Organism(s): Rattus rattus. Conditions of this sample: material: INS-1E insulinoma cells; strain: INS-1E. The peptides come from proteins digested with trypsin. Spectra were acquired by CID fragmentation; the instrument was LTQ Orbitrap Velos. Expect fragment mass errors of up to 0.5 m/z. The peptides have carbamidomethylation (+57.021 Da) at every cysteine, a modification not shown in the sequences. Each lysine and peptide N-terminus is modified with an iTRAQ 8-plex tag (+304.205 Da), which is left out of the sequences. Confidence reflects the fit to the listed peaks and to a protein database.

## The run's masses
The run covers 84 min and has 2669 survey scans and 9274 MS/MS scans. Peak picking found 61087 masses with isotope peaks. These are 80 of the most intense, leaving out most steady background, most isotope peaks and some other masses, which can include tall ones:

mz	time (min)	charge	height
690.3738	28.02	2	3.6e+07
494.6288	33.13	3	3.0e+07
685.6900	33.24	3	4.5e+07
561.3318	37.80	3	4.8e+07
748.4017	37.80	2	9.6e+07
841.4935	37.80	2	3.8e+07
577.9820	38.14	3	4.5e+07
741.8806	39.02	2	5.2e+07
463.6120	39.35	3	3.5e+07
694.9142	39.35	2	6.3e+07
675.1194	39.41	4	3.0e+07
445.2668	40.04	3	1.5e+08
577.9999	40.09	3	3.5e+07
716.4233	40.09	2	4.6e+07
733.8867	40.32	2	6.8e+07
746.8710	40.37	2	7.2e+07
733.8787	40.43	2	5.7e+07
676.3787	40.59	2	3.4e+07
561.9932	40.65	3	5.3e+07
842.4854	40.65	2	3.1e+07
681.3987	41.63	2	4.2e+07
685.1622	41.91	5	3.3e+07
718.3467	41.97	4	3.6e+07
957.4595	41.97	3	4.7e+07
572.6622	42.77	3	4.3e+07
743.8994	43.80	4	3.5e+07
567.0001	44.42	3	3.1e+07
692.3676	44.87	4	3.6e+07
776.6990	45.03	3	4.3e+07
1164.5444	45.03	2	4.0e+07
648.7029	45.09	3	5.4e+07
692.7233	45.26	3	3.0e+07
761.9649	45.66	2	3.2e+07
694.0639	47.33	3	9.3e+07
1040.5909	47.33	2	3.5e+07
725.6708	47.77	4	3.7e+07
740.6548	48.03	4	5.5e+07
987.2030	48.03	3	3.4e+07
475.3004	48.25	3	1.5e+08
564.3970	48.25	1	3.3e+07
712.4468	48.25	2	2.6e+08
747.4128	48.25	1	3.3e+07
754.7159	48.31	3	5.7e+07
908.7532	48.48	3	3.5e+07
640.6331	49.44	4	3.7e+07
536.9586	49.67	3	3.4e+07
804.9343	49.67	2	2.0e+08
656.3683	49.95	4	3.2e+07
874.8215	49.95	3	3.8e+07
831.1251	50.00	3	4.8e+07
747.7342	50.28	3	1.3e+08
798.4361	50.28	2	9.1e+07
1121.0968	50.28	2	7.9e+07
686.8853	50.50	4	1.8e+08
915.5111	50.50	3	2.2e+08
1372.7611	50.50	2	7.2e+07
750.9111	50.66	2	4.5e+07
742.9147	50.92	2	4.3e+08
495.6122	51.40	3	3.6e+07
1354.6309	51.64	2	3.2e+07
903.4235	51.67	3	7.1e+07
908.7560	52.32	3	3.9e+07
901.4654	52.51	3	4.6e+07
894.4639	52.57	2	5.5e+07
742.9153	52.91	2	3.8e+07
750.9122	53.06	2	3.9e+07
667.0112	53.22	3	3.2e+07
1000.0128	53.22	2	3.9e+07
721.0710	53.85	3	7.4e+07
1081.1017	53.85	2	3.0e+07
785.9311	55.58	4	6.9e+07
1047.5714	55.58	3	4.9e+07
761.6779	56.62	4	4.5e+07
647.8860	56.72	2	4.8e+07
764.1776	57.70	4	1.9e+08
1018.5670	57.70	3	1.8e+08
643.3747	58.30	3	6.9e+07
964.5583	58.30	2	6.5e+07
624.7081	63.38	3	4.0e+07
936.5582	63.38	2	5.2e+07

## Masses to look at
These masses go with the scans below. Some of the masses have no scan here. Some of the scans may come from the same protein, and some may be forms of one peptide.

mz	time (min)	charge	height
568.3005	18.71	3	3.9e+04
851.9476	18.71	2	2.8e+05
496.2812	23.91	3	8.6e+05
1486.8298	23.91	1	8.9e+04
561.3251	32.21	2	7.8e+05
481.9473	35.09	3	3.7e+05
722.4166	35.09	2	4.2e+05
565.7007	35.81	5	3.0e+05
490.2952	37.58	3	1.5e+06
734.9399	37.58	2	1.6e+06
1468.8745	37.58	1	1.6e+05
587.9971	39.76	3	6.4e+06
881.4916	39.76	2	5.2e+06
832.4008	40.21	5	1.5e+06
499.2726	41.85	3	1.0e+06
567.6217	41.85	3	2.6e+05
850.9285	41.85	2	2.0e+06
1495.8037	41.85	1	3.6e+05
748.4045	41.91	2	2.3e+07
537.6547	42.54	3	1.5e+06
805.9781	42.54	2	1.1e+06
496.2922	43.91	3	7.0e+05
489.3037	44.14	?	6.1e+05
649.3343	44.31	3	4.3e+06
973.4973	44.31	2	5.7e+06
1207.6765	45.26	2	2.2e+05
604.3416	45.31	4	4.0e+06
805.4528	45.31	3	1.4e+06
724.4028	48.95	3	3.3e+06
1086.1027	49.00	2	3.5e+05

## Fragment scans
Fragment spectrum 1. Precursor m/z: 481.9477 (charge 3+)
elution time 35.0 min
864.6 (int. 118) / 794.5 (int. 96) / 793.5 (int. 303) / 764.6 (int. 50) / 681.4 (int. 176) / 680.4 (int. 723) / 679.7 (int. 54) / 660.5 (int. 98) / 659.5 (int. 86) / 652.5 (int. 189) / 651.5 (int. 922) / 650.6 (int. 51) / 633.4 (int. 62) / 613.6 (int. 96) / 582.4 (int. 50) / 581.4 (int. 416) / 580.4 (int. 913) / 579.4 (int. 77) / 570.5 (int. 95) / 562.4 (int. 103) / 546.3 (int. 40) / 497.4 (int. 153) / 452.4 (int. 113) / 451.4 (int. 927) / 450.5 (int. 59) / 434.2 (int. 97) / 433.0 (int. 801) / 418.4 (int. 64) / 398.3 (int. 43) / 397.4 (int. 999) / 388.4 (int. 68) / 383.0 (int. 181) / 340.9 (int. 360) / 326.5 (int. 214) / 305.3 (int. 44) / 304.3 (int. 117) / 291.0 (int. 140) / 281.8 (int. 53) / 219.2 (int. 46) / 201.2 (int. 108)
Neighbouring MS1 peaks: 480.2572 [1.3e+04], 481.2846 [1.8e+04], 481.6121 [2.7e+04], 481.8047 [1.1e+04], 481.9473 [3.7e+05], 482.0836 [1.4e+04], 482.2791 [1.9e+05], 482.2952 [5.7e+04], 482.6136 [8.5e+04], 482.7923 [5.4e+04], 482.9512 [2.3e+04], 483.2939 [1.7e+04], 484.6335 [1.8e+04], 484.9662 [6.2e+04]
Candidate peptides:
  EM(ox)VLAEK | almost certain, 99%
Source protein: Dolichyl-diphosphooligosaccharide--protein glycosyltransferase subunit MAGT1 (rCG_38031, A6IV36, Rattus norvegicus)
Ions assigned:
864.6 (int. 118) = b5 / 794.5 (int. 96) = b4 M+1 / 793.5 (int. 303) = b4 / 764.6 (int. 50) = y4 / 681.4 (int. 176) = b3 M+1 / 680.4 (int. 723) = b3 / 679.7 (int. 54) = unknown / 660.5 (int. 98) = unknown / 659.5 (int. 86) = unknown / 652.5 (int. 189) = unknown / 651.5 (int. 922) = y3 / 650.6 (int. 51) = unknown / 633.4 (int. 62) = y3-H2O / 613.6 (int. 96) = unknown / 582.4 (int. 50) = unknown / 581.4 (int. 416) = unknown / 580.4 (int. 913) = y2 / 579.4 (int. 77) = unknown / 570.5 (int. 95) = unknown / 562.4 (int. 103) = y2-H2O / 546.3 (int. 40) = unknown / 497.4 (int. 153) = unknown / 452.4 (int. 113) = y1 M+1 / 451.4 (int. 927) = y1 / 450.5 (int. 59) = unknown / 434.2 (int. 97) = unknown / 433.0 (int. 801) = b5++ / 418.4 (int. 64) = unknown / 398.3 (int. 43) = unknown / 397.4 (int. 999) = b4++ / 388.4 (int. 68) = b4-H2O++ / 383.0 (int. 181) = y4++ / 340.9 (int. 360) = b3++ / 326.5 (int. 214) = y3++ / 305.3 (int. 44) = unknown / 304.3 (int. 117) = unknown / 291.0 (int. 140) = y2++ / 281.8 (int. 53) = unknown / 219.2 (int. 46) = unknown / 201.2 (int. 108) = unknown

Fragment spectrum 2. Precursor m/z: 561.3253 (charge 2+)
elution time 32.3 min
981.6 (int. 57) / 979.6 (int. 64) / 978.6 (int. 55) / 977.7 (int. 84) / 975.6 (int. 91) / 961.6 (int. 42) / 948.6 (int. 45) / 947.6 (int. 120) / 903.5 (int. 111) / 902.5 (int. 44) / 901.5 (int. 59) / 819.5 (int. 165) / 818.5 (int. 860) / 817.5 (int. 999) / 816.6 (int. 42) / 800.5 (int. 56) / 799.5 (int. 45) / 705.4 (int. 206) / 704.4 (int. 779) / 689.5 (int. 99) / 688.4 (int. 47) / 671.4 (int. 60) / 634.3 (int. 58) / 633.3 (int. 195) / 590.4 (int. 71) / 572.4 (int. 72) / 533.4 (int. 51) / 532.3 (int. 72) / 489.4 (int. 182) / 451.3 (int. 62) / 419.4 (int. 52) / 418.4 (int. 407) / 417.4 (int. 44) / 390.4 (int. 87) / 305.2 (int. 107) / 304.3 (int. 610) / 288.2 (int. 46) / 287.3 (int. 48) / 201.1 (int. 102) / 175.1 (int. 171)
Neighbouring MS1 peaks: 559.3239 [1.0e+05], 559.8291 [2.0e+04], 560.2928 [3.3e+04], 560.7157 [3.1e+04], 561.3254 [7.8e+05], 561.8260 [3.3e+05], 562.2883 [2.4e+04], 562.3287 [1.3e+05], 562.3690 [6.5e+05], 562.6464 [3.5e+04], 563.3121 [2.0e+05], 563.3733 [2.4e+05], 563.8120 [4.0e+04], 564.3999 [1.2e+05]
Candidate peptides:
  LATVEER | highly likely, 90%
Source protein: SWI/SNF-related matrix-associated actin-dependent regulator of chromatin subfamily B member 1 (Smarcb1, A0ABK0KYM1, Rattus norvegicus)
Ions assigned:
981.6 (int. 57) = unknown / 979.6 (int. 64) = unknown / 978.6 (int. 55) = unknown / 977.7 (int. 84) = unknown / 975.6 (int. 91) = unknown / 961.6 (int. 42) = unknown / 948.6 (int. 45) = b6 M+1 / 947.6 (int. 120) = b6 / 903.5 (int. 111) = unknown / 902.5 (int. 44) = unknown / 901.5 (int. 59) = unknown / 819.5 (int. 165) = unknown / 818.5 (int. 860) = unknown / 817.5 (int. 999) = unknown / 816.6 (int. 42) = unknown / 800.5 (int. 56) = b5-H2O / 799.5 (int. 45) = unknown / 705.4 (int. 206) = y6 M+1 / 704.4 (int. 779) = y6 / 689.5 (int. 99) = b4 / 688.4 (int. 47) = unknown / 671.4 (int. 60) = b4-H2O / 634.3 (int. 58) = y5 M+1 / 633.3 (int. 195) = y5 / 590.4 (int. 71) = b3 / 572.4 (int. 72) = b3-H2O / 533.4 (int. 51) = unknown / 532.3 (int. 72) = y4 / 489.4 (int. 182) = b2 / 451.3 (int. 62) = unknown / 419.4 (int. 52) = b1 M+1 / 418.4 (int. 407) = b1 / 417.4 (int. 44) = unknown / 390.4 (int. 87) = a1 / 305.2 (int. 107) = unknown / 304.3 (int. 610) = y2 / 288.2 (int. 46) = unknown / 287.3 (int. 48) = y2-NH3 / 201.1 (int. 102) = unknown / 175.1 (int. 171) = y1

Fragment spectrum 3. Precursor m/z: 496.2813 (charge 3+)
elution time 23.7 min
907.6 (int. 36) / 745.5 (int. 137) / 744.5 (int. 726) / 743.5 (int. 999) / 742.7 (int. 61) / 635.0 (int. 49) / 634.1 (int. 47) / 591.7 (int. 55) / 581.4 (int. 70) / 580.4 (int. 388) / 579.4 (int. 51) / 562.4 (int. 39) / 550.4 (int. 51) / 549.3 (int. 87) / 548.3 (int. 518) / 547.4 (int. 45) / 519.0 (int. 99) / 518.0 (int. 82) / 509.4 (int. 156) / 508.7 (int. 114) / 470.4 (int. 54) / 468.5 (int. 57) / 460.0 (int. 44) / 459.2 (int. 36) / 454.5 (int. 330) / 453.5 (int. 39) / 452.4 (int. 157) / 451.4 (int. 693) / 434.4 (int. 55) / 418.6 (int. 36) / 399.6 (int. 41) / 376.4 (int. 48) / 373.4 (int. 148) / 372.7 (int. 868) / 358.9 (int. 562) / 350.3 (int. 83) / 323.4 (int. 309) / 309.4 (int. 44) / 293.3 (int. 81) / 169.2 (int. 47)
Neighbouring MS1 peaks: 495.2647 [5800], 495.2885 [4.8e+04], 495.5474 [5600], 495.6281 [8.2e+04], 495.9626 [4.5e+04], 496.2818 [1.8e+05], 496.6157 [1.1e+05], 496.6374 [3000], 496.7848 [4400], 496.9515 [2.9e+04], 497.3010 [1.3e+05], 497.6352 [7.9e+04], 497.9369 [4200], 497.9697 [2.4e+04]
Candidate peptides:
  ENPVYEK | almost certain, 99%
Source protein: Large ribosomal subunit protein uL18 (Rpl5, P09895, Rattus norvegicus)
Ions assigned:
907.6 (int. 36) = b5 / 745.5 (int. 137) = unknown / 744.5 (int. 726) = unknown / 743.5 (int. 999) = y3 / 742.7 (int. 61) = unknown / 635.0 (int. 49) = unknown / 634.1 (int. 47) = unknown / 591.7 (int. 55) = unknown / 581.4 (int. 70) = y2 M+1 / 580.4 (int. 388) = y2 / 579.4 (int. 51) = unknown / 562.4 (int. 39) = y2-H2O / 550.4 (int. 51) = unknown / 549.3 (int. 87) = b2 M+1 / 548.3 (int. 518) = b2 / 547.4 (int. 45) = unknown / 519.0 (int. 99) = b6++ / 518.0 (int. 82) = unknown / 509.4 (int. 156) = unknown / 508.7 (int. 114) = unknown / 470.4 (int. 54) = y5++ / 468.5 (int. 57) = unknown / 460.0 (int. 44) = unknown / 459.2 (int. 36) = unknown / 454.5 (int. 330) = b5++ / 453.5 (int. 39) = unknown / 452.4 (int. 157) = y1 M+1 / 451.4 (int. 693) = y1 / 434.4 (int. 55) = unknown / 418.6 (int. 36) = unknown / 399.6 (int. 41) = unknown / 376.4 (int. 48) = unknown / 373.4 (int. 148) = unknown / 372.7 (int. 868) = b4++ / 358.9 (int. 562) = unknown / 350.3 (int. 83) = unknown / 323.4 (int. 309) = b3++ / 309.4 (int. 44) = unknown / 293.3 (int. 81) = unknown / 169.2 (int. 47) = unknown

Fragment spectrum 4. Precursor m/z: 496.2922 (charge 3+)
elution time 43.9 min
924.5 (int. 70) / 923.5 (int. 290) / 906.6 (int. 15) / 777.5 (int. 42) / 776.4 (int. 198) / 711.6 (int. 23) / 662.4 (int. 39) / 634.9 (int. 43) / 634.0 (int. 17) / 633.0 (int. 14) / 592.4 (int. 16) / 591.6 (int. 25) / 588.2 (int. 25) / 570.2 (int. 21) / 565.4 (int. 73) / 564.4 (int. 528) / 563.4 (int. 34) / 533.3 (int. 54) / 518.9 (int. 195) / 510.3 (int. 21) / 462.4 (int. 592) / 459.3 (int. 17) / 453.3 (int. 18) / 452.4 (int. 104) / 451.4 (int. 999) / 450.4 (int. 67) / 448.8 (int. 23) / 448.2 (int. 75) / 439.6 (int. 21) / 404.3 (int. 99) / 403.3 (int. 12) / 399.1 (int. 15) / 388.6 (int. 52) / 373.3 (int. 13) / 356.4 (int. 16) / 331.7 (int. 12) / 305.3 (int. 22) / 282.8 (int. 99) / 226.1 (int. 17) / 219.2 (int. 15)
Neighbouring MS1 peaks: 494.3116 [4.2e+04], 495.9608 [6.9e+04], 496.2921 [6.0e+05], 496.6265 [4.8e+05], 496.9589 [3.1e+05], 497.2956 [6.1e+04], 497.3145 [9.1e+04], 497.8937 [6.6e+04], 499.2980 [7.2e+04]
Candidate peptides:
  VEENFLK | almost certain, 99%
Source protein: PAT complex subunit CCDC47 (Ccdc47, Q5U2X6, Rattus norvegicus)
Ions assigned:
924.5 (int. 70) = b5 M+1 / 923.5 (int. 290) = b5 / 906.6 (int. 15) = unknown / 777.5 (int. 42) = b4 M+1 / 776.4 (int. 198) = b4 / 711.6 (int. 23) = y3 / 662.4 (int. 39) = b3 / 634.9 (int. 43) = unknown / 634.0 (int. 17) = unknown / 633.0 (int. 14) = unknown / 592.4 (int. 16) = unknown / 591.6 (int. 25) = unknown / 588.2 (int. 25) = unknown / 570.2 (int. 21) = unknown / 565.4 (int. 73) = y2 M+1 / 564.4 (int. 528) = y2 / 563.4 (int. 34) = unknown / 533.3 (int. 54) = b2 / 518.9 (int. 195) = b6++ / 510.3 (int. 21) = unknown / 462.4 (int. 592) = b5++ / 459.3 (int. 17) = unknown / 453.3 (int. 18) = unknown / 452.4 (int. 104) = y1 M+1 / 451.4 (int. 999) = y1 / 450.4 (int. 67) = unknown / 448.8 (int. 23) = unknown / 448.2 (int. 75) = unknown / 439.6 (int. 21) = unknown / 404.3 (int. 99) = b1 / 403.3 (int. 12) = unknown / 399.1 (int. 15) = unknown / 388.6 (int. 52) = unknown / 373.3 (int. 13) = unknown / 356.4 (int. 16) = unknown / 331.7 (int. 12) = unknown / 305.3 (int. 22) = unknown / 282.8 (int. 99) = y2++ / 226.1 (int. 17) = unknown / 219.2 (int. 15) = unknown

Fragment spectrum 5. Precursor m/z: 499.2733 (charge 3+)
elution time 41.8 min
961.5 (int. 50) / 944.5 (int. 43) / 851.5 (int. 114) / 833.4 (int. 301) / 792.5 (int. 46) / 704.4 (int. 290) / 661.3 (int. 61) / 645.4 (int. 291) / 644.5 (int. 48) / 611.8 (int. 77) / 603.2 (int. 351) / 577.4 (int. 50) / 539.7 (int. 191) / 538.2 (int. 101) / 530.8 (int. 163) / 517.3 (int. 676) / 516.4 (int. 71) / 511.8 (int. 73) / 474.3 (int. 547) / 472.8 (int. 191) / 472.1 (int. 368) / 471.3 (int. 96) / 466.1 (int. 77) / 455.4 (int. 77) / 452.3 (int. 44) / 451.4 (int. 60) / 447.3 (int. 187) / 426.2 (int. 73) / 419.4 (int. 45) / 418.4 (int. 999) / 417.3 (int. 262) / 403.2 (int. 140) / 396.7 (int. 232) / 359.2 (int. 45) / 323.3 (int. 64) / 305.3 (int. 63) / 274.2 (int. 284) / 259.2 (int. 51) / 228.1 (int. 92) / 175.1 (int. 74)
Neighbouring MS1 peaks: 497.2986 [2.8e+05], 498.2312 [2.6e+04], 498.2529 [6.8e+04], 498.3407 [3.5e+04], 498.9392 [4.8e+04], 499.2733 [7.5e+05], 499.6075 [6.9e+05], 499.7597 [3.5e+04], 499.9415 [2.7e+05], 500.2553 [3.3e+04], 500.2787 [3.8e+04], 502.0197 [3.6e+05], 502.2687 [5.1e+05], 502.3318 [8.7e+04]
Candidate peptides:
  IVQM(ox)TEAEVR | almost certain, 99%
Source protein: Serine/threonine-protein phosphatase PP1-beta catalytic subunit (Ppp1cb, P62142, Rattus norvegicus)
Ions assigned:
961.5 (int. 50) = y8-H2O / 944.5 (int. 43) = unknown / 851.5 (int. 114) = y7 / 833.4 (int. 301) = unknown / 792.5 (int. 46) = b4 / 704.4 (int. 290) = y6 / 661.3 (int. 61) = b9++ / 645.4 (int. 291) = b3 / 644.5 (int. 48) = unknown / 611.8 (int. 77) = b8++ / 603.2 (int. 351) = b8-H2O++ or y5 / 577.4 (int. 50) = unknown / 539.7 (int. 191) = y9++ / 538.2 (int. 101) = unknown / 530.8 (int. 163) = y9-H2O++ / 517.3 (int. 676) = b2 / 516.4 (int. 71) = unknown / 511.8 (int. 73) = b6++ / 474.3 (int. 547) = y4 / 472.8 (int. 191) = unknown / 472.1 (int. 368) = unknown / 471.3 (int. 96) = unknown / 466.1 (int. 77) = unknown / 455.4 (int. 77) = unknown / 452.3 (int. 44) = unknown / 451.4 (int. 60) = unknown / 447.3 (int. 187) = b5++ / 426.2 (int. 73) = y7++ / 419.4 (int. 45) = b1 M+1 / 418.4 (int. 999) = b1 / 417.3 (int. 262) = y7-H2O++ / 403.2 (int. 140) = y3 / 396.7 (int. 232) = b4++ / 359.2 (int. 45) = unknown / 323.3 (int. 64) = unknown / 305.3 (int. 63) = unknown / 274.2 (int. 284) = y2 / 259.2 (int. 51) = unknown / 228.1 (int. 92) = unknown / 175.1 (int. 74) = y1

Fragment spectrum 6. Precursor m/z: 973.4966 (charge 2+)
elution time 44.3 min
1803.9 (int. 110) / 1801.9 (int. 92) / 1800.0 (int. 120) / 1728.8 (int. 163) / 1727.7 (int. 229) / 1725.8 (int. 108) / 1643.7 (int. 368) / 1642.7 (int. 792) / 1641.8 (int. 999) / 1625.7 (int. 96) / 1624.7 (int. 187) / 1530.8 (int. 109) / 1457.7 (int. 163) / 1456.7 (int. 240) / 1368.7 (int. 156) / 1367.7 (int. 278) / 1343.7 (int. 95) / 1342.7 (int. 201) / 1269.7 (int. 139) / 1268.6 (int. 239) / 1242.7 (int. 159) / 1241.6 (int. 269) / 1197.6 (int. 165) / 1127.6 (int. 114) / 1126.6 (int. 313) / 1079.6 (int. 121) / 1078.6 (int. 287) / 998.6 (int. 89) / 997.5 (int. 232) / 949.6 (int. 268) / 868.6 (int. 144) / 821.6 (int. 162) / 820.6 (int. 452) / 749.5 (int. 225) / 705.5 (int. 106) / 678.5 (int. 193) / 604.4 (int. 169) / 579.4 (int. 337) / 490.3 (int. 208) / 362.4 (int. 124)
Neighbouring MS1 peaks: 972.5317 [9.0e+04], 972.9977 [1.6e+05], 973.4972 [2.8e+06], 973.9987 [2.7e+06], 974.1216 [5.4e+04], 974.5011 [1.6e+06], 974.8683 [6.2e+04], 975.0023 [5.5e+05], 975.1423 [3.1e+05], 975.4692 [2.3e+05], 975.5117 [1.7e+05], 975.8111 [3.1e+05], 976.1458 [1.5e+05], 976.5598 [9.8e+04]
Candidate peptides:
  GQNTYEEAAVYIQR | almost certain, 99%
Source protein: Guanine nucleotide-binding protein G(z) subunit alpha (Gnaz, P19627, Rattus norvegicus)
Ions assigned:
1803.9 (int. 110) = unknown / 1801.9 (int. 92) = unknown / 1800.0 (int. 120) = unknown / 1728.8 (int. 163) = unknown / 1727.7 (int. 229) = unknown / 1725.8 (int. 108) = unknown / 1643.7 (int. 368) = unknown / 1642.7 (int. 792) = unknown / 1641.8 (int. 999) = unknown / 1625.7 (int. 96) = unknown / 1624.7 (int. 187) = unknown / 1530.8 (int. 109) = b11 / 1457.7 (int. 163) = y12 M+1 / 1456.7 (int. 240) = y12 / 1368.7 (int. 156) = b10 M+1 / 1367.7 (int. 278) = b10 / 1343.7 (int. 95) = y11 M+1 / 1342.7 (int. 201) = y11 / 1269.7 (int. 139) = b9 M+1 / 1268.6 (int. 239) = b9 / 1242.7 (int. 159) = y10 M+1 / 1241.6 (int. 269) = y10 / 1197.6 (int. 165) = b8 / 1127.6 (int. 114) = b7 M+1 / 1126.6 (int. 313) = b7 / 1079.6 (int. 121) = y9 M+1 / 1078.6 (int. 287) = y9 / 998.6 (int. 89) = b6 M+1 / 997.5 (int. 232) = b6 / 949.6 (int. 268) = y8 / 868.6 (int. 144) = b5 / 821.6 (int. 162) = y7 M+1 / 820.6 (int. 452) = y7 / 749.5 (int. 225) = y6 / 705.5 (int. 106) = b4 / 678.5 (int. 193) = y5 / 604.4 (int. 169) = b3 / 579.4 (int. 337) = y4 / 490.3 (int. 208) = b2 / 362.4 (int. 124) = b1

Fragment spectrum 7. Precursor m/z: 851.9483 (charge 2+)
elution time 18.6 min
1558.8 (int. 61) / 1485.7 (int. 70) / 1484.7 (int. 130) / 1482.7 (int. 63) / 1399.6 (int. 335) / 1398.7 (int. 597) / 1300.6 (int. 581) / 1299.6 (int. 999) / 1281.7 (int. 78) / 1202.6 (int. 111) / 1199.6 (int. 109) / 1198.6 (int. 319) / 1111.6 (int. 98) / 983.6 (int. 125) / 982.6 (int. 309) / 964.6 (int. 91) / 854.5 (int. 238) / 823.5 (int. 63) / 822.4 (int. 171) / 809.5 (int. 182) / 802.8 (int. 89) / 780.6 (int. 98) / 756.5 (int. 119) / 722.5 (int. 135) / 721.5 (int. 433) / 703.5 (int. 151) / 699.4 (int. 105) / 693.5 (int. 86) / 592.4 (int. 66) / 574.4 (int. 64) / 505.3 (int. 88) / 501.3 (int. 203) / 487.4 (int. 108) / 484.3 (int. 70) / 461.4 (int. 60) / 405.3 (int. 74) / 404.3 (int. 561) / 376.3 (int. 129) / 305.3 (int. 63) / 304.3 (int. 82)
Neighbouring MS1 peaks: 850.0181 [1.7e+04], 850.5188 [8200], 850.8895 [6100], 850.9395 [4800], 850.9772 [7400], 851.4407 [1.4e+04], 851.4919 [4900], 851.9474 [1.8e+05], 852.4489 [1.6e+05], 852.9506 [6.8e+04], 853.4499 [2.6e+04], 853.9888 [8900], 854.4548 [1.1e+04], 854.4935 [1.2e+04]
Candidate peptides:
  VTSEEPGPTPQTR | almost certain, 99%
Source protein: Enhancer trap locus 4 (Etl4, A0A8I6GEH8, Rattus norvegicus)
Ions assigned:
1558.8 (int. 61) = unknown / 1485.7 (int. 70) = unknown / 1484.7 (int. 130) = unknown / 1482.7 (int. 63) = unknown / 1399.6 (int. 335) = unknown / 1398.7 (int. 597) = unknown / 1300.6 (int. 581) = y12 M+1 / 1299.6 (int. 999) = y12 / 1281.7 (int. 78) = unknown / 1202.6 (int. 111) = b9 / 1199.6 (int. 109) = y11 M+1 / 1198.6 (int. 319) = y11 / 1111.6 (int. 98) = y10 / 983.6 (int. 125) = y9 M+1 / 982.6 (int. 309) = y9 / 964.6 (int. 91) = y9-H2O / 854.5 (int. 238) = unknown / 823.5 (int. 63) = unknown / 822.4 (int. 171) = a5 / 809.5 (int. 182) = unknown / 802.8 (int. 89) = unknown / 780.6 (int. 98) = unknown / 756.5 (int. 119) = y7 / 722.5 (int. 135) = b4 M+1 / 721.5 (int. 433) = b4 / 703.5 (int. 151) = b4-H2O / 699.4 (int. 105) = y6 / 693.5 (int. 86) = a4 / 592.4 (int. 66) = b3 / 574.4 (int. 64) = b3-H2O / 505.3 (int. 88) = b2 / 501.3 (int. 203) = y4 / 487.4 (int. 108) = b2-H2O / 484.3 (int. 70) = y4-NH3 / 461.4 (int. 60) = unknown / 405.3 (int. 74) = unknown / 404.3 (int. 561) = b1 or y3 / 376.3 (int. 129) = a1 / 305.3 (int. 63) = unknown / 304.3 (int. 82) = unknown

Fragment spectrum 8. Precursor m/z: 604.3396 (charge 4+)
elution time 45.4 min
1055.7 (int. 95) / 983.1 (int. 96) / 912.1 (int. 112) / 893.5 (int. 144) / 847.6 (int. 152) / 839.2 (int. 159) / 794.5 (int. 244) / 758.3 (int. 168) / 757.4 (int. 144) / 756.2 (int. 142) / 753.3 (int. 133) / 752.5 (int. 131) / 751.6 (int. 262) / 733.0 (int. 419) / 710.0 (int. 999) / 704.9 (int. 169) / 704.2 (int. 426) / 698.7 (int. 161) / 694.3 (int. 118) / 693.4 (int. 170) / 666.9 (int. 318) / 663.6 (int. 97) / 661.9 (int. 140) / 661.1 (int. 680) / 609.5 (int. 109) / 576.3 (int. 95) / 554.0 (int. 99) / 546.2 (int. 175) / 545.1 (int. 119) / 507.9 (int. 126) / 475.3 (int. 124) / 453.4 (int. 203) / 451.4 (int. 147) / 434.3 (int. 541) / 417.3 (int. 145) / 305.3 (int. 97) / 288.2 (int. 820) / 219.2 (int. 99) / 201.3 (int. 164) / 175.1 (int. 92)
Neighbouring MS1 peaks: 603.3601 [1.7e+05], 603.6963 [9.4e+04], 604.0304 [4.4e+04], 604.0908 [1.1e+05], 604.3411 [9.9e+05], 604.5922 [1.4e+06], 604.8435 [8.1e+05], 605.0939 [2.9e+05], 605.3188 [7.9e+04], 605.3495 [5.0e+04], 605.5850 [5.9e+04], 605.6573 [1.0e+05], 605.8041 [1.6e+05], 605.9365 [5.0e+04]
Candidate peptides:
  EGREEIAKVTFEELR | almost certain, 99%
Source protein: Acetoacetyl-CoA synthetase (Aacs, Q9JMI1, Rattus norvegicus)
Ions assigned:
1055.7 (int. 95) = unknown / 983.1 (int. 96) = unknown / 912.1 (int. 112) = unknown / 893.5 (int. 144) = y7 / 847.6 (int. 152) = unknown / 839.2 (int. 159) = unknown / 794.5 (int. 244) = y6 / 758.3 (int. 168) = unknown / 757.4 (int. 144) = unknown / 756.2 (int. 142) = unknown / 753.3 (int. 133) = unknown / 752.5 (int. 131) = unknown / 751.6 (int. 262) = unknown / 733.0 (int. 419) = unknown / 710.0 (int. 999) = b13+++ / 704.9 (int. 169) = unknown / 704.2 (int. 426) = unknown / 698.7 (int. 161) = unknown / 694.3 (int. 118) = unknown / 693.4 (int. 170) = y5 / 666.9 (int. 318) = b12+++ / 663.6 (int. 97) = y8++ / 661.9 (int. 140) = unknown / 661.1 (int. 680) = y14+++ / 609.5 (int. 109) = unknown / 576.3 (int. 95) = unknown / 554.0 (int. 99) = unknown / 546.2 (int. 175) = y4 / 545.1 (int. 119) = unknown / 507.9 (int. 126) = unknown / 475.3 (int. 124) = unknown / 453.4 (int. 203) = b5++ / 451.4 (int. 147) = unknown / 434.3 (int. 541) = b1 / 417.3 (int. 145) = y3 / 305.3 (int. 97) = unknown / 288.2 (int. 820) = y2 / 219.2 (int. 99) = unknown / 201.3 (int. 164) = unknown / 175.1 (int. 92) = y1

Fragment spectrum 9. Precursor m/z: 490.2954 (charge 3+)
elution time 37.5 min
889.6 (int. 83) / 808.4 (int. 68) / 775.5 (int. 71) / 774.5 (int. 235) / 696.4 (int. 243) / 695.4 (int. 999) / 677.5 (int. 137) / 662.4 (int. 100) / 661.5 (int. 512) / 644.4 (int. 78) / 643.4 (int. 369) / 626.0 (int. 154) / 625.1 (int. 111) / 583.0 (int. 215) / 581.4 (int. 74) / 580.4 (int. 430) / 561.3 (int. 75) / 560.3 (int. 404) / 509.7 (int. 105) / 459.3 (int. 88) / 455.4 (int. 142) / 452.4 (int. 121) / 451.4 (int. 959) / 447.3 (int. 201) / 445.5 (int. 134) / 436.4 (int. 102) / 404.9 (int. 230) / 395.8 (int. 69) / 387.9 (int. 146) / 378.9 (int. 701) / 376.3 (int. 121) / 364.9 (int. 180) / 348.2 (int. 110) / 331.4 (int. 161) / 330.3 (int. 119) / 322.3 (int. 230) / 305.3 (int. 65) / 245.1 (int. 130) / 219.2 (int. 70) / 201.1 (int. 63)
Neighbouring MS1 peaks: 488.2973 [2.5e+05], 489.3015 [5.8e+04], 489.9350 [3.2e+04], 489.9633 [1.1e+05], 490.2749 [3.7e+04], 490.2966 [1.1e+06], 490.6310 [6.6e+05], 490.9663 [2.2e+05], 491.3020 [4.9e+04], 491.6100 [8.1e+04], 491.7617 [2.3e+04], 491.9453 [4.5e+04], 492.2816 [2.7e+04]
Candidate peptides:
  AALTIDEK | almost certain, 99%
Source protein: Alpha-1-antiproteinase (SERPINA1, P34955, Bos taurus), a common contaminant
Ions assigned:
889.6 (int. 83) = b6 / 808.4 (int. 68) = y4 / 775.5 (int. 71) = b5 M+1 / 774.5 (int. 235) = b5 / 696.4 (int. 243) = y3 M+1 / 695.4 (int. 999) = y3 / 677.5 (int. 137) = y3-H2O / 662.4 (int. 100) = b4 M+1 / 661.5 (int. 512) = b4 / 644.4 (int. 78) = b4-H2O M+1 / 643.4 (int. 369) = b4-H2O / 626.0 (int. 154) = unknown / 625.1 (int. 111) = unknown / 583.0 (int. 215) = unknown / 581.4 (int. 74) = y2 M+1 / 580.4 (int. 430) = y2 / 561.3 (int. 75) = b3 M+1 / 560.3 (int. 404) = b3 / 509.7 (int. 105) = unknown / 459.3 (int. 88) = unknown / 455.4 (int. 142) = y5++ / 452.4 (int. 121) = y1 M+1 / 451.4 (int. 959) = y1 / 447.3 (int. 201) = b2 / 445.5 (int. 134) = b6++ / 436.4 (int. 102) = b6-H2O++ / 404.9 (int. 230) = y4++ / 395.8 (int. 69) = y4-H2O++ / 387.9 (int. 146) = b5++ / 378.9 (int. 701) = b5-H2O++ / 376.3 (int. 121) = b1 / 364.9 (int. 180) = unknown / 348.2 (int. 110) = y3++ or a1 / 331.4 (int. 161) = b4++ / 330.3 (int. 119) = unknown / 322.3 (int. 230) = b4-H2O++ / 305.3 (int. 65) = unknown / 245.1 (int. 130) = unknown / 219.2 (int. 70) = unknown / 201.1 (int. 63) = unknown

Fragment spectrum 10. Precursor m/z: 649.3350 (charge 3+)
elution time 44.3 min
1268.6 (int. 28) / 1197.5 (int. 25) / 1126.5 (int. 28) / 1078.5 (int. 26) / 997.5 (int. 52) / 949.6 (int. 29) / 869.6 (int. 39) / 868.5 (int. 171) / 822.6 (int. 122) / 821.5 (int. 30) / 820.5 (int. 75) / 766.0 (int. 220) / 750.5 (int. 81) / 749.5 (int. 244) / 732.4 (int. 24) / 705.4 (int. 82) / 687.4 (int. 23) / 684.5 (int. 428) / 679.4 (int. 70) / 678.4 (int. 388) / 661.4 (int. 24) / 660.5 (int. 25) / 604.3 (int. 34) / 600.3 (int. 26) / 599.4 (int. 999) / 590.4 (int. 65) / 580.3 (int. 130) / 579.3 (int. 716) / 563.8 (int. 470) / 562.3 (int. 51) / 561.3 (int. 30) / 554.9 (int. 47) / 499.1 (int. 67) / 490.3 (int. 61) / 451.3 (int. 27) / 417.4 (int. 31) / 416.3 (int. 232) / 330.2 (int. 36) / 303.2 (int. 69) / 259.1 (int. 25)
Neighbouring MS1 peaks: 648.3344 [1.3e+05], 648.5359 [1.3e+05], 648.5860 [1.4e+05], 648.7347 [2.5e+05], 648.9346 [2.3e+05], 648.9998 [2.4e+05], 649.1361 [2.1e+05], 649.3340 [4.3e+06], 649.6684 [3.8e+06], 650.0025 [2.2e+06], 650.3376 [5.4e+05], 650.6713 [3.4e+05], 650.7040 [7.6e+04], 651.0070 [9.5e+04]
Same neutral mass as scan 6, at another charge and at about the same time. Shared peaks include that scan's b8, b9, y4, y5, y6, y7, y8 and y9.
Candidate peptides:
  GQNTYEEAAVYIQR | almost certain, 99%
Source protein: Guanine nucleotide-binding protein G(z) subunit alpha (Gnaz, P19627, Rattus norvegicus)
Ions assigned:
1268.6 (int. 28) = b9 / 1197.5 (int. 25) = b8 / 1126.5 (int. 28) = b7 / 1078.5 (int. 26) = y9 / 997.5 (int. 52) = b6 / 949.6 (int. 29) = y8 / 869.6 (int. 39) = b5 M+1 / 868.5 (int. 171) = b5 / 822.6 (int. 122) = b12++ / 821.5 (int. 30) = y7 M+1 / 820.5 (int. 75) = y7 / 766.0 (int. 220) = b11++ / 750.5 (int. 81) = y6 M+1 / 749.5 (int. 244) = y6 / 732.4 (int. 24) = y6-NH3 / 705.4 (int. 82) = b4 / 687.4 (int. 23) = b4-H2O / 684.5 (int. 428) = b10++ / 679.4 (int. 70) = y5 M+1 / 678.4 (int. 388) = y5 / 661.4 (int. 24) = unknown / 660.5 (int. 25) = unknown / 604.3 (int. 34) = b3 / 600.3 (int. 26) = unknown / 599.4 (int. 999) = b8++ / 590.4 (int. 65) = b8-H2O++ / 580.3 (int. 130) = y4 M+1 / 579.3 (int. 716) = y4 / 563.8 (int. 470) = b7++ / 562.3 (int. 51) = y4-NH3 / 561.3 (int. 30) = y4-H2O / 554.9 (int. 47) = b7-H2O++ / 499.1 (int. 67) = unknown / 490.3 (int. 61) = b2 / 451.3 (int. 27) = unknown / 417.4 (int. 31) = y3 M+1 / 416.3 (int. 232) = y3 / 330.2 (int. 36) = unknown / 303.2 (int. 69) = y2 / 259.1 (int. 25) = unknown

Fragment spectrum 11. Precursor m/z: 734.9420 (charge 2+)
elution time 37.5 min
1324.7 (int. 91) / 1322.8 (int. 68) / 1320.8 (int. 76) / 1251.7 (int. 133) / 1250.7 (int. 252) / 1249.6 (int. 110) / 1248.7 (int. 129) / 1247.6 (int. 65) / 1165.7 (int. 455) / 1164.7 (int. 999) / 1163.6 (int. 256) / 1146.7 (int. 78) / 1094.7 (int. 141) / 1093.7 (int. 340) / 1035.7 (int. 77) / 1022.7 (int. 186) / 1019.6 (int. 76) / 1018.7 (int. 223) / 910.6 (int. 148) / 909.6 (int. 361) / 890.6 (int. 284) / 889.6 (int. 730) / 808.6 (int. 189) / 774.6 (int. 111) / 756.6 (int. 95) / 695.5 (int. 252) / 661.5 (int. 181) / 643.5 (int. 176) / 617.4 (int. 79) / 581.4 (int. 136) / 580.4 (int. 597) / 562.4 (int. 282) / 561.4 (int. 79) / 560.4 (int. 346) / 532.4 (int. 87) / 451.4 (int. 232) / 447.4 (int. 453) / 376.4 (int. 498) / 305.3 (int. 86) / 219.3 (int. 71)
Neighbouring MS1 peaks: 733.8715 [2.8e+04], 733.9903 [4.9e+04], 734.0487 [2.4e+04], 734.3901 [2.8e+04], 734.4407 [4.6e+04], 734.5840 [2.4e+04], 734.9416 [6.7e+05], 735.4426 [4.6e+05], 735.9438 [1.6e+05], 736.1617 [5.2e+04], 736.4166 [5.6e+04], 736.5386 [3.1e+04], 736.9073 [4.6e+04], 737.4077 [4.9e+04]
Same neutral mass as scan 9, at another charge and at about the same time. The peaks in common include scan 9's b3, b4, b5, b6, y1, y2, y3 and y4.
Candidate peptides:
  AALTIDEK | almost certain, 99%
Source protein: Alpha-1-antiproteinase (SERPINA1, P34955, Bos taurus), a common contaminant
Ions assigned:
1324.7 (int. 91) = unknown / 1322.8 (int. 68) = unknown / 1320.8 (int. 76) = unknown / 1251.7 (int. 133) = unknown / 1250.7 (int. 252) = unknown / 1249.6 (int. 110) = unknown / 1248.7 (int. 129) = unknown / 1247.6 (int. 65) = unknown / 1165.7 (int. 455) = unknown / 1164.7 (int. 999) = unknown / 1163.6 (int. 256) = unknown / 1146.7 (int. 78) = unknown / 1094.7 (int. 141) = y7 M+1 / 1093.7 (int. 340) = y7 / 1035.7 (int. 77) = unknown / 1022.7 (int. 186) = y6 / 1019.6 (int. 76) = b7 M+1 / 1018.7 (int. 223) = b7 / 910.6 (int. 148) = y5 M+1 / 909.6 (int. 361) = y5 / 890.6 (int. 284) = b6 M+1 / 889.6 (int. 730) = b6 / 808.6 (int. 189) = y4 / 774.6 (int. 111) = b5 / 756.6 (int. 95) = b5-H2O / 695.5 (int. 252) = y3 / 661.5 (int. 181) = b4 / 643.5 (int. 176) = b4-H2O / 617.4 (int. 79) = unknown / 581.4 (int. 136) = y2 M+1 / 580.4 (int. 597) = y2 / 562.4 (int. 282) = y2-H2O / 561.4 (int. 79) = b3 M+1 / 560.4 (int. 346) = b3 / 532.4 (int. 87) = a3 / 451.4 (int. 232) = y1 / 447.4 (int. 453) = b2 / 376.4 (int. 498) = b1 / 305.3 (int. 86) = unknown / 219.3 (int. 71) = unknown

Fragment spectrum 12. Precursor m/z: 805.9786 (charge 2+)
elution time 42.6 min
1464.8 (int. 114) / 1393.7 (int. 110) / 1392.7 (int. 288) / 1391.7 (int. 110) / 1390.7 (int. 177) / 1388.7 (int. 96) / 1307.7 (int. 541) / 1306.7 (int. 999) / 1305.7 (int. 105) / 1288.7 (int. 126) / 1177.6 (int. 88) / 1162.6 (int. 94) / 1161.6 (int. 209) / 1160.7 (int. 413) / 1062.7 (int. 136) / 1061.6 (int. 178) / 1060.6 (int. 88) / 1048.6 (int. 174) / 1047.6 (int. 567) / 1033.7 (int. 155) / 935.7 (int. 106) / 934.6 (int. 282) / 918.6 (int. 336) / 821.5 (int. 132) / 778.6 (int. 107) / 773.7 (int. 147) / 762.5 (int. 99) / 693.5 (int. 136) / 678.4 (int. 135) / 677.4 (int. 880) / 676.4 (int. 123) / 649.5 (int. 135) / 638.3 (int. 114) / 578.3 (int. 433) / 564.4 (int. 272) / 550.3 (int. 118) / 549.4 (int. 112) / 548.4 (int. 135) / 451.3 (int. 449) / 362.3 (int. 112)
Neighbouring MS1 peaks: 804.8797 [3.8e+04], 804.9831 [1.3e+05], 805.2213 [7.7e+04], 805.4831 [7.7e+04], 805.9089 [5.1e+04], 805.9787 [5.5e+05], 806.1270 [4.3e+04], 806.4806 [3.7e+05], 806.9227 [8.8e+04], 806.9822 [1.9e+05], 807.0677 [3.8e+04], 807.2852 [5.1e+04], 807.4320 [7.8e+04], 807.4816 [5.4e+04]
Candidate peptides:
  GSEVIQEIK | almost certain, 99%
Source protein: Ro60, Y RNA binding protein (Ro60, A0ABK0LK12, Rattus norvegicus)
Ions assigned:
1464.8 (int. 114) = unknown / 1393.7 (int. 110) = unknown / 1392.7 (int. 288) = unknown / 1391.7 (int. 110) = unknown / 1390.7 (int. 177) = unknown / 1388.7 (int. 96) = unknown / 1307.7 (int. 541) = unknown / 1306.7 (int. 999) = unknown / 1305.7 (int. 105) = unknown / 1288.7 (int. 126) = unknown / 1177.6 (int. 88) = unknown / 1162.6 (int. 94) = unknown / 1161.6 (int. 209) = b8 M+1 / 1160.7 (int. 413) = b8 / 1062.7 (int. 136) = unknown / 1061.6 (int. 178) = unknown / 1060.6 (int. 88) = unknown / 1048.6 (int. 174) = b7 M+1 / 1047.6 (int. 567) = b7 / 1033.7 (int. 155) = y6 / 935.7 (int. 106) = y5 M+1 / 934.6 (int. 282) = y5 / 918.6 (int. 336) = b6 / 821.5 (int. 132) = y4 / 778.6 (int. 107) = unknown / 773.7 (int. 147) = unknown / 762.5 (int. 99) = a5 / 693.5 (int. 136) = y3 / 678.4 (int. 135) = b4 M+1 / 677.4 (int. 880) = b4 / 676.4 (int. 123) = y3-NH3 / 649.5 (int. 135) = unknown / 638.3 (int. 114) = unknown / 578.3 (int. 433) = b3 / 564.4 (int. 272) = y2 / 550.3 (int. 118) = a3 / 549.4 (int. 112) = unknown / 548.4 (int. 135) = unknown / 451.3 (int. 449) = y1 / 362.3 (int. 112) = b1

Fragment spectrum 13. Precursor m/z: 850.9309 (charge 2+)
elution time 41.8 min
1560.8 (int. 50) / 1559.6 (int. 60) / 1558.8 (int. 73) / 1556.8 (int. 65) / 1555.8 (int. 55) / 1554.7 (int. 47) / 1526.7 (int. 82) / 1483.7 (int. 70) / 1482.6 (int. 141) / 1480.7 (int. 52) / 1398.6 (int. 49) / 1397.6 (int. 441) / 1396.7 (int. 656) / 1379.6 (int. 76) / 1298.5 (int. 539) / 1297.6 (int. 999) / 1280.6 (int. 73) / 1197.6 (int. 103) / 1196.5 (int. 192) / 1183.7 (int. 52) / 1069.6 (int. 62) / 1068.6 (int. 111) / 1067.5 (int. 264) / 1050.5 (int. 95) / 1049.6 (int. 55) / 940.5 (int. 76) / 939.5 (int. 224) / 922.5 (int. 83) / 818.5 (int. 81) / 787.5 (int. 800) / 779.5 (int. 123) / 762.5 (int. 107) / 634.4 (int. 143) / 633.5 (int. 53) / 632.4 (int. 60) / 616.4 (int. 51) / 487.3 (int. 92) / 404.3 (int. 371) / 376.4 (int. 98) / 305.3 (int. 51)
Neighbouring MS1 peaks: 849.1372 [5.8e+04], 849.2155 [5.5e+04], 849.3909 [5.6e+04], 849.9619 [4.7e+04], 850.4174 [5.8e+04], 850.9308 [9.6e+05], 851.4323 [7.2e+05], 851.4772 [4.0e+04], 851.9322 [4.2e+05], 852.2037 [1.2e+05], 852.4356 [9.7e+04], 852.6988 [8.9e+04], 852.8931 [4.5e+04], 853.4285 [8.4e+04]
Candidate peptides:
  VTEQCFNTLER | almost certain, 99%
Source protein: Integrator complex subunit 10 (Ints10, A0ABK0M081, Rattus norvegicus)
Ions assigned:
1560.8 (int. 50) = unknown / 1559.6 (int. 60) = unknown / 1558.8 (int. 73) = unknown / 1556.8 (int. 65) = unknown / 1555.8 (int. 55) = unknown / 1554.7 (int. 47) = unknown / 1526.7 (int. 82) = b10 / 1483.7 (int. 70) = unknown / 1482.6 (int. 141) = unknown / 1480.7 (int. 52) = unknown / 1398.6 (int. 49) = unknown / 1397.6 (int. 441) = unknown / 1396.7 (int. 656) = unknown / 1379.6 (int. 76) = b9-H2O / 1298.5 (int. 539) = y10 M+1 / 1297.6 (int. 999) = y10 / 1280.6 (int. 73) = y10-NH3 / 1197.6 (int. 103) = y9 M+1 / 1196.5 (int. 192) = y9 / 1183.7 (int. 52) = b7 / 1069.6 (int. 62) = b6 / 1068.6 (int. 111) = y8 M+1 / 1067.5 (int. 264) = y8 / 1050.5 (int. 95) = y8-NH3 / 1049.6 (int. 55) = y8-H2O / 940.5 (int. 76) = y7 M+1 / 939.5 (int. 224) = y7 / 922.5 (int. 83) = b5 / 818.5 (int. 81) = unknown / 787.5 (int. 800) = unknown / 779.5 (int. 123) = y6 / 762.5 (int. 107) = b4 / 634.4 (int. 143) = b3 / 633.5 (int. 53) = unknown / 632.4 (int. 60) = y5 / 616.4 (int. 51) = b3-H2O / 487.3 (int. 92) = b2-H2O / 404.3 (int. 371) = b1 / 376.4 (int. 98) = a1 / 305.3 (int. 51) = unknown

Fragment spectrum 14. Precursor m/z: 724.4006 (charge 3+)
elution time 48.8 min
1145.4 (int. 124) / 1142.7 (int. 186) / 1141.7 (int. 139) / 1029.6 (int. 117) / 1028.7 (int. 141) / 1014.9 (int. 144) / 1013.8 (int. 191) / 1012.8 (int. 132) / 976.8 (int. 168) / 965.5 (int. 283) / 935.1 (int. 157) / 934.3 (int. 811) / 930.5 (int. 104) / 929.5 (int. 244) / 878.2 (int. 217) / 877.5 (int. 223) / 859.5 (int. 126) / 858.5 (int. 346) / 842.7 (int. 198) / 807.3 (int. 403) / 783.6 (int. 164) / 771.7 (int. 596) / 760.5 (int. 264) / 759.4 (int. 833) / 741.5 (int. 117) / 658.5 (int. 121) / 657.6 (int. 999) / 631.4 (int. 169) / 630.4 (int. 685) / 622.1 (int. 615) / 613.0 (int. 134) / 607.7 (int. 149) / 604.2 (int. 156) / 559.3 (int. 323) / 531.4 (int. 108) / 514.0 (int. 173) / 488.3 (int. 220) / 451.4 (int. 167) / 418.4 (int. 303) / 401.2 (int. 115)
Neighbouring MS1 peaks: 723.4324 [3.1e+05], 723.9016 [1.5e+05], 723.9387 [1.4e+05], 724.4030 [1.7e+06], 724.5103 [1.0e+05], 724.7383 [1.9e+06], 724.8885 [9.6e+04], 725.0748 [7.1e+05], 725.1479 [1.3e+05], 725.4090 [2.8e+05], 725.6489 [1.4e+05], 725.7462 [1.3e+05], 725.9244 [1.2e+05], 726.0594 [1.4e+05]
Candidate peptides:
  LLRLPESEAVEAASPER | almost certain, 99%
Source protein: Threonylcarbamoyl-AMP synthase (Yrdc, Q499R4, Rattus norvegicus)
Ions assigned:
1145.4 (int. 124) = unknown / 1142.7 (int. 186) = unknown / 1141.7 (int. 139) = unknown / 1029.6 (int. 117) = unknown / 1028.7 (int. 141) = unknown / 1014.9 (int. 144) = unknown / 1013.8 (int. 191) = unknown / 1012.8 (int. 132) = unknown / 976.8 (int. 168) = unknown / 965.5 (int. 283) = unknown / 935.1 (int. 157) = unknown / 934.3 (int. 811) = b15++ / 930.5 (int. 104) = y9 M+1 / 929.5 (int. 244) = y9 / 878.2 (int. 217) = unknown / 877.5 (int. 223) = y16++ / 859.5 (int. 126) = y8 M+1 / 858.5 (int. 346) = y8 / 842.7 (int. 198) = b13++ / 807.3 (int. 403) = b12++ / 783.6 (int. 164) = b4-NH3 / 771.7 (int. 596) = b11++ / 760.5 (int. 264) = y7 M+1 / 759.4 (int. 833) = y7 / 741.5 (int. 117) = unknown / 658.5 (int. 121) = unknown / 657.6 (int. 999) = b9++ / 631.4 (int. 169) = y6 M+1 / 630.4 (int. 685) = y6 / 622.1 (int. 615) = b8++ / 613.0 (int. 134) = b8-H2O++ / 607.7 (int. 149) = unknown / 604.2 (int. 156) = unknown / 559.3 (int. 323) = y5 / 531.4 (int. 108) = b2 / 514.0 (int. 173) = b6++ / 488.3 (int. 220) = y4 / 451.4 (int. 167) = unknown / 418.4 (int. 303) = b1 / 401.2 (int. 115) = y3

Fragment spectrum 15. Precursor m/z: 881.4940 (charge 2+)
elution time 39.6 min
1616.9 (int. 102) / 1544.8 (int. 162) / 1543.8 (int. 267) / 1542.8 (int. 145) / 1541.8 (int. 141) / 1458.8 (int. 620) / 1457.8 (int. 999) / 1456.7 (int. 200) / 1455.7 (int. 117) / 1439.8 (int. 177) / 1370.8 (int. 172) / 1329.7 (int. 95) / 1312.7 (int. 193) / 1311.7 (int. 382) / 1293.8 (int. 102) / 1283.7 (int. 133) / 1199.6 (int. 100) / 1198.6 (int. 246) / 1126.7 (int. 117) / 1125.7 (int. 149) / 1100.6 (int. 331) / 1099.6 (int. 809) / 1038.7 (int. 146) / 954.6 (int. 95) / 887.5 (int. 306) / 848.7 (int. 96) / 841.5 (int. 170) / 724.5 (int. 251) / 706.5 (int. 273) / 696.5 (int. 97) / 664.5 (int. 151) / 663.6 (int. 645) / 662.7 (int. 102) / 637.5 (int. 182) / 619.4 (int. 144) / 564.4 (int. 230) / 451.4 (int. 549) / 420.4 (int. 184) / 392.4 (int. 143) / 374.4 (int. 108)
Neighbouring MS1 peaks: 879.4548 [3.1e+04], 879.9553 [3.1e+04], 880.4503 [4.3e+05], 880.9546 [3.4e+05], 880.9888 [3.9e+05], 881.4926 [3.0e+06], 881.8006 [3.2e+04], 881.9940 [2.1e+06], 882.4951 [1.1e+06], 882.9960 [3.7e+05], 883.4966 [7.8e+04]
Candidate peptides:
  SSGTSYPDVLK | almost certain, 99%
Source protein: Serine protease 1 (PRSS1, P00760, Bos taurus), a common contaminant
Ions assigned:
1616.9 (int. 102) = unknown / 1544.8 (int. 162) = unknown / 1543.8 (int. 267) = unknown / 1542.8 (int. 145) = unknown / 1541.8 (int. 141) = unknown / 1458.8 (int. 620) = unknown / 1457.8 (int. 999) = unknown / 1456.7 (int. 200) = unknown / 1455.7 (int. 117) = unknown / 1439.8 (int. 177) = unknown / 1370.8 (int. 172) = y10 / 1329.7 (int. 95) = unknown / 1312.7 (int. 193) = b10 M+1 / 1311.7 (int. 382) = b10 / 1293.8 (int. 102) = b10-H2O / 1283.7 (int. 133) = y9 / 1199.6 (int. 100) = b9 M+1 / 1198.6 (int. 246) = b9 / 1126.7 (int. 117) = y7 M+1 / 1125.7 (int. 149) = y7 / 1100.6 (int. 331) = b8 M+1 / 1099.6 (int. 809) = b8 / 1038.7 (int. 146) = y6 / 954.6 (int. 95) = unknown / 887.5 (int. 306) = b6 / 848.7 (int. 96) = unknown / 841.5 (int. 170) = unknown / 724.5 (int. 251) = b5 / 706.5 (int. 273) = b5-H2O / 696.5 (int. 97) = a5 / 664.5 (int. 151) = y3 M+1 / 663.6 (int. 645) = y3 / 662.7 (int. 102) = unknown / 637.5 (int. 182) = b4 / 619.4 (int. 144) = b4-H2O / 564.4 (int. 230) = y2 / 451.4 (int. 549) = y1 / 420.4 (int. 184) = unknown / 392.4 (int. 143) = b1 / 374.4 (int. 108) = unknown

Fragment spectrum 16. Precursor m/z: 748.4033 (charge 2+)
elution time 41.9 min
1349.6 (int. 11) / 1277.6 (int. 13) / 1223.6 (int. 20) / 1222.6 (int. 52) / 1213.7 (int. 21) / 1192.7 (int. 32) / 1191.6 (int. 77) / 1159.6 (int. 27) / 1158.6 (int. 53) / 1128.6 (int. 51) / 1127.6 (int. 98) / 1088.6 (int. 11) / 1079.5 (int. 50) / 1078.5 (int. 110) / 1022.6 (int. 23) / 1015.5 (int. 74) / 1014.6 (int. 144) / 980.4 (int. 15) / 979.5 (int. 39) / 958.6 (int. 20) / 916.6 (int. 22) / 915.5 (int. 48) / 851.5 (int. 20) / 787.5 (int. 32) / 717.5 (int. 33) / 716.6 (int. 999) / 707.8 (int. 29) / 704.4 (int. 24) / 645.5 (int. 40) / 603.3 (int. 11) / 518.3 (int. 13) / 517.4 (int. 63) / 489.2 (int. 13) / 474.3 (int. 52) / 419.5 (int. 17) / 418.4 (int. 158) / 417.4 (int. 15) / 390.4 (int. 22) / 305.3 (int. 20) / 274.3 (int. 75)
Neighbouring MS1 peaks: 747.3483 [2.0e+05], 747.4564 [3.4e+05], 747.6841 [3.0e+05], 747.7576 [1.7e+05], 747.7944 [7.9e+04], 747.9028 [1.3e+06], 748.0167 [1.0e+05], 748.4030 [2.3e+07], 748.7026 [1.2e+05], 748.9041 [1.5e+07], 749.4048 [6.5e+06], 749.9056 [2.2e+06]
Same neutral mass as scan 5, at another charge and at about the same time. Recurring here: scan 5's b1, b2, b3, y2, y4 and y6.
Candidate peptides:
  IVQM(ox)TEAEVR | almost certain, 99%
Source protein: Serine/threonine-protein phosphatase PP1-beta catalytic subunit (Ppp1cb, P62142, Rattus norvegicus)
Ions assigned:
1349.6 (int. 11) = unknown / 1277.6 (int. 13) = unknown / 1223.6 (int. 20) = b8 M+1 / 1222.6 (int. 52) = b8 / 1213.7 (int. 21) = unknown / 1192.7 (int. 32) = unknown / 1191.6 (int. 77) = unknown / 1159.6 (int. 27) = unknown / 1158.6 (int. 53) = unknown / 1128.6 (int. 51) = unknown / 1127.6 (int. 98) = unknown / 1088.6 (int. 11) = unknown / 1079.5 (int. 50) = y9 M+1 / 1078.5 (int. 110) = y9 / 1022.6 (int. 23) = b6 / 1015.5 (int. 74) = unknown / 1014.6 (int. 144) = unknown / 980.4 (int. 15) = y8 M+1 / 979.5 (int. 39) = y8 / 958.6 (int. 20) = unknown / 916.6 (int. 22) = unknown / 915.5 (int. 48) = unknown / 851.5 (int. 20) = unknown / 787.5 (int. 32) = unknown / 717.5 (int. 33) = unknown / 716.6 (int. 999) = unknown / 707.8 (int. 29) = unknown / 704.4 (int. 24) = y6 / 645.5 (int. 40) = b3 / 603.3 (int. 11) = unknown / 518.3 (int. 13) = b2 M+1 / 517.4 (int. 63) = b2 / 489.2 (int. 13) = unknown / 474.3 (int. 52) = y4 / 419.5 (int. 17) = b1 M+1 / 418.4 (int. 158) = b1 / 417.4 (int. 15) = unknown / 390.4 (int. 22) = a1 / 305.3 (int. 20) = unknown / 274.3 (int. 75) = y2

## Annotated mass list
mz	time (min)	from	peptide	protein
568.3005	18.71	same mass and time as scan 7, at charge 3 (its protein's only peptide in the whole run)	VTSEEPGPTPQTR	Etl4 (rests on one peptide)
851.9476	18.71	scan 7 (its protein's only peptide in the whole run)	VTSEEPGPTPQTR	Etl4 (rests on one peptide)
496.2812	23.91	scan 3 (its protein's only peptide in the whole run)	ENPVYEK	Rpl5 (rests on one peptide)
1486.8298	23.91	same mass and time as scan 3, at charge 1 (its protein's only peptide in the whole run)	ENPVYEK	Rpl5 (rests on one peptide)
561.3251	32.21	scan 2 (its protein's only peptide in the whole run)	LATVEER	Smarcb1 (rests on one peptide)
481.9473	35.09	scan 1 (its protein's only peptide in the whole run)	EM(ox)VLAEK	Dolichyl-diphosphooligosaccharide--protein glycosyltransferase subunit MAGT1 (A6IV36) (rests on one peptide)
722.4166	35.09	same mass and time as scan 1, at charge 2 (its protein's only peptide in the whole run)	EM(ox)VLAEK	Dolichyl-diphosphooligosaccharide--protein glycosyltransferase subunit MAGT1 (A6IV36) (rests on one peptide)
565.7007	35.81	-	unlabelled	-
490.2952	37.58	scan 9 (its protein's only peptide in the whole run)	AALTIDEK	SERPINA1 of Bos taurus, a contaminant (rests on one peptide)
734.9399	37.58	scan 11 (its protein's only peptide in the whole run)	AALTIDEK	SERPINA1 of Bos taurus, a contaminant (rests on one peptide)
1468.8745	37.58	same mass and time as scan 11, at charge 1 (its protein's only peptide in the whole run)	AALTIDEK	SERPINA1 of Bos taurus, a contaminant (rests on one peptide)
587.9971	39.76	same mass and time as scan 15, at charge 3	SSGTSYPDVLK	PRSS1 of Bos taurus, a contaminant
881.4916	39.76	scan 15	SSGTSYPDVLK	PRSS1 of Bos taurus, a contaminant
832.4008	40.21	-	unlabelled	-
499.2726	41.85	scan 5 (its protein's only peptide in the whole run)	IVQM(ox)TEAEVR	Ppp1cb (rests on one peptide)
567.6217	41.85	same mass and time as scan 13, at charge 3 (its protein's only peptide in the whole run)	VTEQCFNTLER	Ints10 (rests on one peptide)
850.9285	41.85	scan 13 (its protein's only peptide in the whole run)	VTEQCFNTLER	Ints10 (rests on one peptide)
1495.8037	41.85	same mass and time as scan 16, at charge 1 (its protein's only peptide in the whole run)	IVQM(ox)TEAEVR	Ppp1cb (rests on one peptide)
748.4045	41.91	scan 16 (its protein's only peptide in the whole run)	IVQM(ox)TEAEVR	Ppp1cb (rests on one peptide)
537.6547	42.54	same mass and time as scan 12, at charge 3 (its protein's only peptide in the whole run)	GSEVIQEIK	Ro60 (rests on one peptide)
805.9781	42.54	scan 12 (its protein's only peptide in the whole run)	GSEVIQEIK	Ro60 (rests on one peptide)
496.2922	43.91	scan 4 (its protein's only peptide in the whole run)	VEENFLK	Ccdc47 (rests on one peptide)
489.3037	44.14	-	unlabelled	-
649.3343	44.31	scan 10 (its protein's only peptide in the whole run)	GQNTYEEAAVYIQR	Gnaz (rests on one peptide)
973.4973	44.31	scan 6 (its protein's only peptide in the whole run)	GQNTYEEAAVYIQR	Gnaz (rests on one peptide)
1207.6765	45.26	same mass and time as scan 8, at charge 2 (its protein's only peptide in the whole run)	EGREEIAKVTFEELR	Aacs (rests on one peptide)
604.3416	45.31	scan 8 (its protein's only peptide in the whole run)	EGREEIAKVTFEELR	Aacs (rests on one peptide)
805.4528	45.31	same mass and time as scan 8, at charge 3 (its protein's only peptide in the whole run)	EGREEIAKVTFEELR	Aacs (rests on one peptide)
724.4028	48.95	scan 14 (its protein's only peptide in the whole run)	LLRLPESEAVEAASPER	Yrdc (rests on one peptide)
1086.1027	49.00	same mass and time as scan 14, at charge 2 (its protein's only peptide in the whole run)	LLRLPESEAVEAASPER	Yrdc (rests on one peptide)